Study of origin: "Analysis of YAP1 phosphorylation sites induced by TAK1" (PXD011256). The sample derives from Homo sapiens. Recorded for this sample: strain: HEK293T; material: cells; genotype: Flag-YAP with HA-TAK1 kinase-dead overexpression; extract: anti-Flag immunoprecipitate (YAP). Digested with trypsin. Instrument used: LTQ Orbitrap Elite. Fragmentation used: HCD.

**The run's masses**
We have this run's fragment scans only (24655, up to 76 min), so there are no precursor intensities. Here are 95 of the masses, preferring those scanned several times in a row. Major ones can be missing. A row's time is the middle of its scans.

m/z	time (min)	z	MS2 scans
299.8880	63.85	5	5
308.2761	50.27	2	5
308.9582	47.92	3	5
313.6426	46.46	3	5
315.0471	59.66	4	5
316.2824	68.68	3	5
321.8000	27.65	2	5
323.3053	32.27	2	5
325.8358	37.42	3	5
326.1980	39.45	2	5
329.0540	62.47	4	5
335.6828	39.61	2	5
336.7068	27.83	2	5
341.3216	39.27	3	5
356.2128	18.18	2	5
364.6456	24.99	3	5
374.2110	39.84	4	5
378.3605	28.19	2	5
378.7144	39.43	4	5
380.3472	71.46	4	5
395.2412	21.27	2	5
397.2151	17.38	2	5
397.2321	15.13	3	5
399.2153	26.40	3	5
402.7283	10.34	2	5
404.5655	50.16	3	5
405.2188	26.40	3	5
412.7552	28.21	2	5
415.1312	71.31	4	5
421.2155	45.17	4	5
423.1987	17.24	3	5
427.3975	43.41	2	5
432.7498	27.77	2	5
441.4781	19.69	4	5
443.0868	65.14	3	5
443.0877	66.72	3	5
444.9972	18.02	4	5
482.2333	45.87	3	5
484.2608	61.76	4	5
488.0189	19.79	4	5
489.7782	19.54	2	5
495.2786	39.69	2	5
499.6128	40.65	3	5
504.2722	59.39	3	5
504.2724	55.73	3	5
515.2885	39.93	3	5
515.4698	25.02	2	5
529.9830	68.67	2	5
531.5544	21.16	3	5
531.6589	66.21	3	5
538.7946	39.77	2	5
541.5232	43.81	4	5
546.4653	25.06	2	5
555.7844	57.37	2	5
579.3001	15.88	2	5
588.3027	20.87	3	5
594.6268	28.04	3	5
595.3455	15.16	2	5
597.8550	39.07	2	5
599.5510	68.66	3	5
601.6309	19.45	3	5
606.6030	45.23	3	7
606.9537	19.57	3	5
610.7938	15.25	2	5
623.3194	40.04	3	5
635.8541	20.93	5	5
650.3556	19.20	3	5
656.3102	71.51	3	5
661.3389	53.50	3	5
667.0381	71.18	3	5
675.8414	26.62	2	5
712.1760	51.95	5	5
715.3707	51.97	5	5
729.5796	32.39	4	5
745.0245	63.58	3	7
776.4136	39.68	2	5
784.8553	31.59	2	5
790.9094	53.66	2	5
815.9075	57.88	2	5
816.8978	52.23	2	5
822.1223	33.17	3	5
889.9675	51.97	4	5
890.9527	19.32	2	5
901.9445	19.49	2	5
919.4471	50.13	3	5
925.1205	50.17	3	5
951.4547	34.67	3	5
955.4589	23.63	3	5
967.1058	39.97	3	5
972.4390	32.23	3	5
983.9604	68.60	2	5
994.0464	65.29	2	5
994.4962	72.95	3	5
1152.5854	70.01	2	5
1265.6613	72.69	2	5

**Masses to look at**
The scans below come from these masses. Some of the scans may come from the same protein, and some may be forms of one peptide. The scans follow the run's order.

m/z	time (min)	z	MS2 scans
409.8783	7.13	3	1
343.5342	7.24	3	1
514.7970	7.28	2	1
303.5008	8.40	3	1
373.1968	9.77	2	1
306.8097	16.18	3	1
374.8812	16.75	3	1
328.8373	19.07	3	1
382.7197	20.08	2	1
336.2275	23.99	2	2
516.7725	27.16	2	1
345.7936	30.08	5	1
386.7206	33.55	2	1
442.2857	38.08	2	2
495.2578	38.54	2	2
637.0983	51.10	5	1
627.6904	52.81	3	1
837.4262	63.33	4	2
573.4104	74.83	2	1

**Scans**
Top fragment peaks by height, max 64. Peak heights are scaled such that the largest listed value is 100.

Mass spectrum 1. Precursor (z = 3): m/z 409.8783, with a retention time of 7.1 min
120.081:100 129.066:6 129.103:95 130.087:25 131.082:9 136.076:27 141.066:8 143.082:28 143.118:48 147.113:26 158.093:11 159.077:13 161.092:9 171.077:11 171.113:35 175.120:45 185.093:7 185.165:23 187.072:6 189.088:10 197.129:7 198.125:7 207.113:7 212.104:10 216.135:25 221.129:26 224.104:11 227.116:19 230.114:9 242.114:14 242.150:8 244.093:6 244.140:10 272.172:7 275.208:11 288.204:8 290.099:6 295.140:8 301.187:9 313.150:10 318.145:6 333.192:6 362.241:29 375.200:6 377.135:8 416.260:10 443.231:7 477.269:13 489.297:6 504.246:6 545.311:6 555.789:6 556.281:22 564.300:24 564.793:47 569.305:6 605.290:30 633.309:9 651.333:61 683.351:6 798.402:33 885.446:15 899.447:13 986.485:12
Explained peaks: immonium F (120.081) | y1-H2O+ (129.103) | y1-NH3+ (130.087) | a2+ (143.118) | y1+ (147.113) | b2+ (171.113) | int AAS-H2O (212.104) | int AAS (230.114) | b3+ (242.150) | y2+ (275.208) | int SSD (290.099) | y3+ (362.241) | int SSDS (377.135) | y4+ (477.269) | y5+ (564.300) | y6+ (651.333) | y7+ (798.402) | y8+ (899.447) | y9+ (986.485)
Candidate: VAASTFSSDSKK
P(correct): 0.99
Close rivals: n/a

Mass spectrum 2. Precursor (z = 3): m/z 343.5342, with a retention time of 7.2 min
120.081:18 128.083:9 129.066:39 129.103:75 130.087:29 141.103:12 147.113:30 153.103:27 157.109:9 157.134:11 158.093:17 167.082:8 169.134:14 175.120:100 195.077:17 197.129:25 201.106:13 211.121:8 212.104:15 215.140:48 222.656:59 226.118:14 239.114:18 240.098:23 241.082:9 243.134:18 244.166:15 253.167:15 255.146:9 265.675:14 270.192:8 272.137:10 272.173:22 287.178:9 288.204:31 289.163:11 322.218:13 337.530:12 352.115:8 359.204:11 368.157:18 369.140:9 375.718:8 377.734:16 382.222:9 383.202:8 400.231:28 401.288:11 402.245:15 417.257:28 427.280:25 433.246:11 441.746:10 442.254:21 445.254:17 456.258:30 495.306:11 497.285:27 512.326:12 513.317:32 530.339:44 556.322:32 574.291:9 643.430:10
Explained peaks: y1-H2O+ (157.109) | y1-NH3+ (158.093) | y1+ (175.120) | b2-H2O+ (239.114) | b2-NH3+ (240.098) | y4++ (265.675) | y2-H2O+ (270.192) | y2+ (288.204) | y5++ (322.218) | prec-H2O+++ (337.530) | b3-H2O+ (368.157) | b3-NH3+ (369.140) | y6-H2O++ (377.734) | y3+ (402.245) | y7-NH3++ (442.254) | y4-NH3+ (513.317) | y4+ (530.339) | y5+ (643.430)
Candidate: QQELKNLR
P(correct): 0.99
Close rivals: n/a

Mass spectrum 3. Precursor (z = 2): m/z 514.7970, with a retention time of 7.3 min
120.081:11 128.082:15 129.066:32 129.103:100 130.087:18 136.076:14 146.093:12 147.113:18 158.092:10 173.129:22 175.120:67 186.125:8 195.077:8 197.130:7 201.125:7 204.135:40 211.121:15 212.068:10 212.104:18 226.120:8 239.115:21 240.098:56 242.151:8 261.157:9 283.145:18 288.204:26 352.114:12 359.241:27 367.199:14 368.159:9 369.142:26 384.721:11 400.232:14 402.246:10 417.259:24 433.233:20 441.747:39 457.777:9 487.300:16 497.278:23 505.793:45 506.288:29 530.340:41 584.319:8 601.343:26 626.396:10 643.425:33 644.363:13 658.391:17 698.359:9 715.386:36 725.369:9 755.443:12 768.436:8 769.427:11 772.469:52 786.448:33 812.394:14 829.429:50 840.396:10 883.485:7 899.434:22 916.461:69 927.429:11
Same neutral mass as scan 2, in a different charge state and at about the same time. The peaks in common include scan 2's y1+, y2+, y3+, y4+ and y5+.
Explained peaks: y1-NH3+ (158.092) | y1+ (175.120) | b2-H2O+ (239.115) | b2-NH3+ (240.098) | y2+ (288.204) | b3-H2O+ (368.159) | b3-NH3+ (369.142) | y3+ (402.246) | prec-H2O++ (505.793) | prec-NH3++ (506.288) | y4+ (530.340) | y5-NH3+ (626.396) | y5+ (643.425) | y6-NH3+ (755.443) | y6+ (772.469)
Candidate: QQELKNLR
P(correct): 0.99
Close rivals: n/a

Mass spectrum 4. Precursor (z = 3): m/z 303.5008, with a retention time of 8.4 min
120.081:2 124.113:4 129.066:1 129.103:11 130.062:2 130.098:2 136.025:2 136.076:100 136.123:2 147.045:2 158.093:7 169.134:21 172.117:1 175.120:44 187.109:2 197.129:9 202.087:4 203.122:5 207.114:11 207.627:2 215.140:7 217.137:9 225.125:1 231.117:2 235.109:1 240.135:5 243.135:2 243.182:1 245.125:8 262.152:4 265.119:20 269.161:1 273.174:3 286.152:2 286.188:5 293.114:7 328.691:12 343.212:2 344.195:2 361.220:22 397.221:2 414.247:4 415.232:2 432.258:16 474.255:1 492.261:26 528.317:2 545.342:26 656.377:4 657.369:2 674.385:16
Explained peaks: immonium Y (136.076) | y1-NH3+ (158.093) | y1+ (175.120) | a2+ (207.114) | y3-H2O++ (207.627) | int EL-CO (215.140) | int EL-H2O (225.125) | b2+ (235.109) | int EL (243.135) | int YE-CO (265.119) | y4++ (273.174) | y2-NH3+ (286.188) | int YE (293.114) | y5-H2O++ (328.691) | y3-H2O+ (414.247) | y3-NH3+ (415.232) | y3+ (432.258) | y4-NH3+ (528.317) | y4+ (545.342) | y5-H2O+ (656.377) | y5+ (674.385)
Candidate: AYELEKR
P(correct): 0.95
Close rivals: n/a

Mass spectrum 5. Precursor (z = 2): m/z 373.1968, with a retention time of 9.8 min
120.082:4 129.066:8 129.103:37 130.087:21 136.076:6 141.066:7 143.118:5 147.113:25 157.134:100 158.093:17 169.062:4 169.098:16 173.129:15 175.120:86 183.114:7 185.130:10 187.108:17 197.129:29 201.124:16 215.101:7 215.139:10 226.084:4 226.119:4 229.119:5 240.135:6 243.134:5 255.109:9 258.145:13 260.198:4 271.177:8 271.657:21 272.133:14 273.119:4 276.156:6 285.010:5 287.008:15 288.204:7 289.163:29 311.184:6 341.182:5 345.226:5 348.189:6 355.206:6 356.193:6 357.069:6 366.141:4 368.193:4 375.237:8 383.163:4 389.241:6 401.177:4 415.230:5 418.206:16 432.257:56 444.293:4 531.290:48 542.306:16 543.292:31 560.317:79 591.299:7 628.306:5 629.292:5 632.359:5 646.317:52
Explained peaks: none made
Candidate: none found

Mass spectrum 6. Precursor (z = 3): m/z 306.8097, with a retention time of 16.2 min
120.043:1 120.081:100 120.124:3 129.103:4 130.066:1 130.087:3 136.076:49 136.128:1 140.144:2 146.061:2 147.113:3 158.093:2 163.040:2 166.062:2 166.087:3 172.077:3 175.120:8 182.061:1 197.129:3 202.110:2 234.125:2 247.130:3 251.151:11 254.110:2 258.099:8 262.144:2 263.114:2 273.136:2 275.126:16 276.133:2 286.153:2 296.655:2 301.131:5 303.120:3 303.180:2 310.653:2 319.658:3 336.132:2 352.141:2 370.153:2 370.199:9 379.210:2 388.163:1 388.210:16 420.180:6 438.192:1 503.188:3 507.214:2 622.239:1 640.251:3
Explained peaks: immonium F (120.081) | immonium Y (136.076) | y1+ (166.087) | int HH-CO (247.130) | b2+ (251.151) | int HH (275.126) | prec-NH3+++ (301.131) | b5-H2O++ (310.653) | b5++ (319.658) | int HYS-H2O (370.153) | b3-H2O+ (370.199) | int HYS (388.163) | b3+ (388.210) | int HYSD (503.188)
Candidate: LHHYSDF
P(correct): 0.75
Close rivals: n/a

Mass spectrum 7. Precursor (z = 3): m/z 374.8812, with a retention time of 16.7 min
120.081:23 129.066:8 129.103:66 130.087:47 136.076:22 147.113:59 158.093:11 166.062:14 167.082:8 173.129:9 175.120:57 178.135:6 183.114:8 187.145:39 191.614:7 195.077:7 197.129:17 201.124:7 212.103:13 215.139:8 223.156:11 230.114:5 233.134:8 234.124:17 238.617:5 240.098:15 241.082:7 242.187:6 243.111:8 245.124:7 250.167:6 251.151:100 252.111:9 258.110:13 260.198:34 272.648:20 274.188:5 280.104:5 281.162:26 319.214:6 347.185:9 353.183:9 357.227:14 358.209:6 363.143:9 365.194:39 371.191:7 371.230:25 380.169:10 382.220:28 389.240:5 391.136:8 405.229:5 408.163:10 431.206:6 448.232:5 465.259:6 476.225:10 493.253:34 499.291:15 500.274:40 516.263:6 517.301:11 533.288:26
Explained peaks: y1-H2O+ (129.103) | y1-NH3+ (130.087) | y1+ (147.113) | a2+ (223.156) | int QE-CO (230.114) | b4-NH3++ (238.617) | int QE-H2O (240.098) | y2-H2O+ (242.187) | int NQ (243.111) | b2+ (251.151) | int HN (252.111) | int QE (258.110) | y2+ (260.198) | b3-H2O+ (347.185) | int LQE-H2O (353.183) | b3+ (365.194) | int LQE (371.191) | y3-H2O+ (371.230) | int HNQ (380.169) | y3+ (389.240) | a4+ (465.259) | b4-NH3+ (476.225) | b4+ (493.253) | y4-H2O+ (499.291) | y4-NH3+ (500.274) | y4+ (517.301)
Candidate: LHNQLQELK
P(correct): 0.99
Close rivals: n/a

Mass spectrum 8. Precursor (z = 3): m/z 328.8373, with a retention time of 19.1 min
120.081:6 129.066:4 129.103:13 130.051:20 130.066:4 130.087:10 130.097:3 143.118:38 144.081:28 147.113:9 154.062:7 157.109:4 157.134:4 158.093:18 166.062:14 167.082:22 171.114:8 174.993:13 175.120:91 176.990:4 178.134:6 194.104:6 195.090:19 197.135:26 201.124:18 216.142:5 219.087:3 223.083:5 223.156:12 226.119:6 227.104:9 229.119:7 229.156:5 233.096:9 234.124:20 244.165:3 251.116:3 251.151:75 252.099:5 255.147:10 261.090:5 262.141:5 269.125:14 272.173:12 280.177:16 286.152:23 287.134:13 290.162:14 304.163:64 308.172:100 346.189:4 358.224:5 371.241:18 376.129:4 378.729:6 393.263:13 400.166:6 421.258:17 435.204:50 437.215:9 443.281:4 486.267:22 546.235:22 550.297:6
Explained peaks: int GL-CO (143.118) | y1-H2O+ (157.109) | y1-NH3+ (158.093) | int GL (171.114) | y1+ (175.120) | int HG (195.090) | a2+ (223.156) | int EM-CO (233.096) | b2+ (251.151) | int EM (261.090) | a3+ (280.177) | y2-H2O+ (286.152) | y2-NH3+ (287.134) | b3-H2O+ (290.162) | y2+ (304.163) | b3+ (308.172) | a4+ (393.263) | b4+ (421.258) | y3+ (435.204) | int HGLE (437.215) | y4-H2O+ (546.235) | b5+ (550.297)
Candidate: LHGLEMER
P(correct): 0.99
Close rivals: n/a

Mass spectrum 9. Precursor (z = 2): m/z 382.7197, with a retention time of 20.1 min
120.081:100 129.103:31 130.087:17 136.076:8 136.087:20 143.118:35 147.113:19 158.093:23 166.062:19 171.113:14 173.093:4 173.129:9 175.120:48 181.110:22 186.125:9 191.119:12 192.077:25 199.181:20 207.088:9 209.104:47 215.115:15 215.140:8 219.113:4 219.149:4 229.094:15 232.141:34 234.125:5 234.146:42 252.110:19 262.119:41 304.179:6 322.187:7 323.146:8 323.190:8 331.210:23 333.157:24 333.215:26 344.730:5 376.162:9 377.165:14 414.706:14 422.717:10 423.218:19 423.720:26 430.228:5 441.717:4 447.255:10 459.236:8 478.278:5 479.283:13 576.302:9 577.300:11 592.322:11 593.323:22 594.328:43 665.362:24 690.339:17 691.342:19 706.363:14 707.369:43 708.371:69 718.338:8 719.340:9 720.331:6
Explained peaks: immonium F (120.081) | y1-H2O+ (129.103) | y1-NH3+ (130.087) | a2+ (143.118) | y1+ (147.113) | b2+ (171.113) | y2+ (234.146) | int AFN (333.157) | y3+ (333.215) | y4-NH3+ (430.228) | y4+ (447.255) | y5-NH3+ (577.300) | y5+ (594.328) | y6+ (665.362)
Candidate: VAFNVSK
P(correct): 0.99
Close rivals: n/a

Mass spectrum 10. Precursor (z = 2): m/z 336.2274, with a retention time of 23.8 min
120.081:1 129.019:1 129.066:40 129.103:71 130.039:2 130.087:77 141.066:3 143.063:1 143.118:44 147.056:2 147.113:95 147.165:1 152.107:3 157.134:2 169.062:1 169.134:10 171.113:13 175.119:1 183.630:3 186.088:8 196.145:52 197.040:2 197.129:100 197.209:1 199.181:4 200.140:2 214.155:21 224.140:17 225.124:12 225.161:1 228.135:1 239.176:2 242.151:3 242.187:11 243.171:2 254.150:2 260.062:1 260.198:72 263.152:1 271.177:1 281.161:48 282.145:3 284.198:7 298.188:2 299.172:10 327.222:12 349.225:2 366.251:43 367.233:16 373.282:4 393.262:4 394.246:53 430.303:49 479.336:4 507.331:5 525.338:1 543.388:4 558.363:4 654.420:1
Explained peaks: y1-H2O+ (129.103) | y1-NH3+ (130.087) | int LG-CO (143.118) | y1+ (147.113) | a2+ (157.134) | int LG (171.113) | a3+ (214.155) | b3-H2O+ (224.140) | int LGG (228.135) | b3+ (242.151) | y2-H2O+ (242.187) | y2-NH3+ (243.171) | y2+ (260.198) | a4+ (271.177) | b4-H2O+ (281.161) | int GLL (284.198) | b4+ (299.172) | prec-H2O++ (327.222) | y3+ (373.282) | b5-H2O+ (394.246) | y4+ (430.303) | b6-H2O+ (507.331) | b6+ (525.338)
Candidate: ALGGLLK
P(correct): 0.25
Close rivals: ALGGILK (0.25); AIGGIIK (0.25); AGLGLLK (0.05)

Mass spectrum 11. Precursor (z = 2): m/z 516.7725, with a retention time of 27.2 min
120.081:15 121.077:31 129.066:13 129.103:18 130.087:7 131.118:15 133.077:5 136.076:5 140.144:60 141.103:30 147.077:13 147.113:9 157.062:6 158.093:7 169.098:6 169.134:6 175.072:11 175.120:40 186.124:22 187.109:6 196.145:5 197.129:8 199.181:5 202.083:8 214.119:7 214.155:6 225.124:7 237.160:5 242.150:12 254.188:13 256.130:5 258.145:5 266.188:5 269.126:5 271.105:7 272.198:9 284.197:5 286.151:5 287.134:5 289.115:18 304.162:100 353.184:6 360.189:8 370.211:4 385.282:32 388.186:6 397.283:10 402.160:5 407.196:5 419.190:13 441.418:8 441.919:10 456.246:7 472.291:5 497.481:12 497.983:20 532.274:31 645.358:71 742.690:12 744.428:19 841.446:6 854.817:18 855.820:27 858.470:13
Explained peaks: a2+ (147.077) | b2-H2O+ (157.062) | y1-NH3+ (158.093) | b2+ (175.072) | y1+ (175.120) | int NV-CO (186.124) | int SN (202.083) | int NV (214.119) | b3-H2O+ (271.105) | y2-H2O+ (286.151) | y2-NH3+ (287.134) | b3+ (289.115) | y2+ (304.162) | a4+ (360.189) | b4+ (388.186) | y3-NH3+ (402.160) | y3+ (419.190) | y4+ (532.274) | y5+ (645.358) | y6+ (744.428) | y7-NH3+ (841.446) | y7+ (858.470)
Candidate: SSNVLLDER
P(correct): 0.99
Close rivals: n/a

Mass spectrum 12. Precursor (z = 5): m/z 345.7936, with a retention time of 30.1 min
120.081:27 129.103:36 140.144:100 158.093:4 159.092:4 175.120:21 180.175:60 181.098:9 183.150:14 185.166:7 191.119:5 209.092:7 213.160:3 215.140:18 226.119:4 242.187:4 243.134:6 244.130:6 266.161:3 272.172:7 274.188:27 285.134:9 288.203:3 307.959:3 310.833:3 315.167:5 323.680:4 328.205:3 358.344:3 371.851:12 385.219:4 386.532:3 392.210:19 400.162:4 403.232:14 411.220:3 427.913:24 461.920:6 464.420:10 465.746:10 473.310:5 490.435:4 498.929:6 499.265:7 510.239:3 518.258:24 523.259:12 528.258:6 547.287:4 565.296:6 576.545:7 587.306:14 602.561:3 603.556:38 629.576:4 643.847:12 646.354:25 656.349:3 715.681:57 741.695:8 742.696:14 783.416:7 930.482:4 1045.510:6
Explained peaks: immonium F (120.081) | y1-NH3+ (158.093) | y1+ (175.120) | a2+ (185.166) | b2+ (213.160) | y2+ (274.188) | y7+++ (310.833) | y5-NH3++ (315.167) | y5++ (323.680) | y3-H2O+ (385.219) | y6++ (392.210) | int DFH (400.162) | y3+ (403.232) | y11+++ (461.920) | y7++ (465.746) | y4+ (518.258) | y8++ (523.259) | int KDFH (528.258) | y9++ (587.306) | y10++ (643.847) | y5+ (646.354) | y6+ (783.416) | y7+ (930.482) | y8+ (1045.510)
Candidate: VIEPLKDFHKDEVR
P(correct): 0.99
Close rivals: n/a

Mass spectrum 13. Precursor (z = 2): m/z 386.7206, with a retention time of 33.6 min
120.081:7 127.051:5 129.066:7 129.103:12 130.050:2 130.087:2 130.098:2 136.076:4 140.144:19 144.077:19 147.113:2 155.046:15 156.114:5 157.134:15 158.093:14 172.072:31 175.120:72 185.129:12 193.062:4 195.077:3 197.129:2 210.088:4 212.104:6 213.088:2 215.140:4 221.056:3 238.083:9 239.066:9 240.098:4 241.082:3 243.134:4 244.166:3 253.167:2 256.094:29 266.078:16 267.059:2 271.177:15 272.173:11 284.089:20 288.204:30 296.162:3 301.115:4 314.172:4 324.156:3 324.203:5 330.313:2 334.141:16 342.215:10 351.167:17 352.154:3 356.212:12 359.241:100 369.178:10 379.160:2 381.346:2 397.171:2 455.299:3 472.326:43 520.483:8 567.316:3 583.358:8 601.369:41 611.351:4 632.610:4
Explained peaks: a2+ (144.077) | b2-NH3+ (155.046) | int AL-CO (157.134) | y1-NH3+ (158.093) | b2+ (172.072) | y1+ (175.120) | int AL (185.129) | y2-NH3+ (271.177) | b3-NH3+ (284.089) | y2+ (288.204) | int EAL-H2O (296.162) | b3+ (301.115) | int EAL (314.172) | y4-NH3+ (455.299) | y4+ (472.326) | y5-H2O+ (583.358) | y5+ (601.369)
Candidate: NGEALIR
P(correct): 0.55
Close rivals: NGELAIR (0.15)

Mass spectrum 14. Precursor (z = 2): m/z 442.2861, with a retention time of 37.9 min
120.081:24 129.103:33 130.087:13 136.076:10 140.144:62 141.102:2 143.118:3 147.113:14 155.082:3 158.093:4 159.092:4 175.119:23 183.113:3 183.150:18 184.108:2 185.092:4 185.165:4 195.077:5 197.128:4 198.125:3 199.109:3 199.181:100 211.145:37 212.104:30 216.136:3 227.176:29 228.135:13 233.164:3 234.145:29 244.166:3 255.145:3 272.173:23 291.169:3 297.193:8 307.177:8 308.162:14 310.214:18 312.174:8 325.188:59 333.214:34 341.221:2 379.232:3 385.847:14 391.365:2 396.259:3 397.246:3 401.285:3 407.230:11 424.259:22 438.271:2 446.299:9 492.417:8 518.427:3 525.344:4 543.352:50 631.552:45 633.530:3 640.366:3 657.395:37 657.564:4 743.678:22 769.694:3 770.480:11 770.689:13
Explained peaks: y1-H2O+ (129.103) | y1-NH3+ (130.087) | y1+ (147.113) | a2+ (199.181) | y2-H2O+ (216.136) | b2+ (227.176) | y2+ (234.145) | int PLV (310.214) | int LNP (325.188) | y3+ (333.214) | b3+ (341.221) | int PLVS (397.246) | int NPLV (424.259) | b4+ (438.271) | y4+ (446.299) | y5-H2O+ (525.344) | y5+ (543.352) | y6-NH3+ (640.366) | y6+ (657.395) | y7+ (770.480)
Candidate: LLNPLVSK
P(correct): 0.99
Close rivals: n/a

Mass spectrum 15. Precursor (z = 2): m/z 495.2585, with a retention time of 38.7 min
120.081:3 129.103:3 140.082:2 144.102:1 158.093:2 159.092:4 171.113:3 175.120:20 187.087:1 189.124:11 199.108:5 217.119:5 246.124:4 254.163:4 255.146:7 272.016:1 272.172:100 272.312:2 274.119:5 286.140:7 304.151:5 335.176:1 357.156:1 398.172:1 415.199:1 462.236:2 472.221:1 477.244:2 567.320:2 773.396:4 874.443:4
Explained peaks: y1-NH3+ (158.093) | immonium W (159.092) | y1+ (175.120) | y2-H2O+ (254.163) | y2-NH3+ (255.146) | y2+ (272.172) | b3-H2O+ (286.140) | b3+ (304.151) | y5-NH3++ (335.176) | int WLD (415.199) | b4-H2O+ (472.221)
Candidate: TTTWLDPR
P(correct): 0.90
Close rivals: n/a

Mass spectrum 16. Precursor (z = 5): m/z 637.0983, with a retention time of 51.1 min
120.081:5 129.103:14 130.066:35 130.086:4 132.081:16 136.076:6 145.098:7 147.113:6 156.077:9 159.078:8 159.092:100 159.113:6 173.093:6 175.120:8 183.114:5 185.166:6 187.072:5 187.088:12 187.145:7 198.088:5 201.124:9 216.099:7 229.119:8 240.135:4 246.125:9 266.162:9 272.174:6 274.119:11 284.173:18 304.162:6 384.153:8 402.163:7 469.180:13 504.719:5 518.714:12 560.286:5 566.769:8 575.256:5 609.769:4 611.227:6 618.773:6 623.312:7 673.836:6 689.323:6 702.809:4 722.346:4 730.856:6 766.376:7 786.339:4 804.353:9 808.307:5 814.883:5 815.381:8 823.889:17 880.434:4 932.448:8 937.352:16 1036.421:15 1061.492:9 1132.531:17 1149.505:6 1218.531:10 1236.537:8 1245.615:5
Explained peaks: none made
Candidate: unassigned

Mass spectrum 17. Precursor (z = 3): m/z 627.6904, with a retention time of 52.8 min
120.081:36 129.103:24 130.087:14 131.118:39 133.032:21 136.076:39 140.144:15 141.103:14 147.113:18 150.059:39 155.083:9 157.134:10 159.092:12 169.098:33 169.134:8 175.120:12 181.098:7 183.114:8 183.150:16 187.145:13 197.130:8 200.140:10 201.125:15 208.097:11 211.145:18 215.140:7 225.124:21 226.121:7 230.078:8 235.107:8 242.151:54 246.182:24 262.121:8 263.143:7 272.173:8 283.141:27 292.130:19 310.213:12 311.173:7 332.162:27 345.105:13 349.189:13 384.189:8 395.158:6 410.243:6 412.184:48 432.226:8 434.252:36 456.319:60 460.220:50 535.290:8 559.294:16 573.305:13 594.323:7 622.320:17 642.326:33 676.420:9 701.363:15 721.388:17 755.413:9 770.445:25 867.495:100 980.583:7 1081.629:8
Explained peaks: y1-H2O+ (129.103) | y1-NH3+ (130.087) | immonium Y (136.076) | y1+ (147.113) | b2-NH3+ (225.124) | b2+ (242.151) | y2+ (246.182) | int PGQ (283.141) | int PIV (310.213) | int PAY (332.162) | b4+ (410.243) | int PGQE (412.184) | y8++ (434.252) | y4+ (456.319) | int QPAY (460.220) | b5+ (573.305) | int PGQEPI (622.320) | b6+ (701.363) | y7+ (770.445) | y8+ (867.495) | y9+ (980.583) | y10+ (1081.629)
Candidate: LQPAYQVTLPGQEPIVK
P(correct): 0.99
Close rivals: n/a

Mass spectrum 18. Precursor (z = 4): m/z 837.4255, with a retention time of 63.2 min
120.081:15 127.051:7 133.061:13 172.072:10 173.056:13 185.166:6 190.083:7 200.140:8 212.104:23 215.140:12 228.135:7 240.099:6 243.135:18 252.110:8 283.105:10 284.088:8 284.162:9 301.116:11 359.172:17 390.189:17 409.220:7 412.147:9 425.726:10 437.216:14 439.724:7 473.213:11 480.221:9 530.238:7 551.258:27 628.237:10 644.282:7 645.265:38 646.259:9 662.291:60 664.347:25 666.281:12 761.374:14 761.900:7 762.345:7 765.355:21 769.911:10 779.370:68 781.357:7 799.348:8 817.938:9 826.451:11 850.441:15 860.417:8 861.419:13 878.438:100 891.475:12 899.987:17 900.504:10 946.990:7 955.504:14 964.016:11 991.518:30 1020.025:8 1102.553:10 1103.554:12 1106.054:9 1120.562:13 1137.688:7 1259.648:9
Explained peaks: none made
Candidate: no confident match

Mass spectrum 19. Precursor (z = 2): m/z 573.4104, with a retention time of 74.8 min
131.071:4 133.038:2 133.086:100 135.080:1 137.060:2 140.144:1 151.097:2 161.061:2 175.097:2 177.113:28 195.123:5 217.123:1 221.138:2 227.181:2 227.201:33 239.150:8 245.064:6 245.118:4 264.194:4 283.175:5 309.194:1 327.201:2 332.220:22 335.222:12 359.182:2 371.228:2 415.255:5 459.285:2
Explained peaks: none made
Candidate: no peptide assigned

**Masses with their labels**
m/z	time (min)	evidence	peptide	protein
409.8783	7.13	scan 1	VAASTFSSDSKK	UTP18
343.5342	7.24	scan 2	QQELKNLR	KIFC1
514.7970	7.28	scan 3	QQELKNLR	KIFC1
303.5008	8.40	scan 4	AYELEKR	NUFIP2 (or a close relative)
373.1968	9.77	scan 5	unknown	-
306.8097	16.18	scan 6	LHHYSDF (uncertain)	UTP18, if the peptide is right
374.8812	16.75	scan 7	LHNQLQELK	KIFC1
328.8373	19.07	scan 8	LHGLEMER	KIFC1
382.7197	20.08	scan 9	VAFNVSK	CHAF1B
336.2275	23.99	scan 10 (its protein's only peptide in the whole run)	ALGGLLK (only a guess)	MB (or a close relative), if the peptide is right (rests on one peptide)
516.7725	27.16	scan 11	SSNVLLDER	IRAK1
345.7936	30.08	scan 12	VIEPLKDFHKDEVR	GMPS
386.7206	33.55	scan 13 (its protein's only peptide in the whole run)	NGEALIR (uncertain)	ESRP2, if the peptide is right (rests on one peptide)
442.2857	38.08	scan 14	LLNPLVSK	NOL10 (or a close relative)
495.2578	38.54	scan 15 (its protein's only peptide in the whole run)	TTTWLDPR	MAGI3 (rests on one peptide)
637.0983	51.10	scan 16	unknown	-
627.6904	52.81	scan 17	LQPAYQVTLPGQEPIVK	EIF2D
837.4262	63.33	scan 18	unknown	-
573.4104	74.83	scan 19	unknown	-

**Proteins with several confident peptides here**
- Scans 2, 3, 7 and 8: 3 peptides of Kinesin-like protein KIFC1 (KIFC1, Q9BW19). These scans cover residues 203-210, 290-297 and 300-308 of its 673 residues.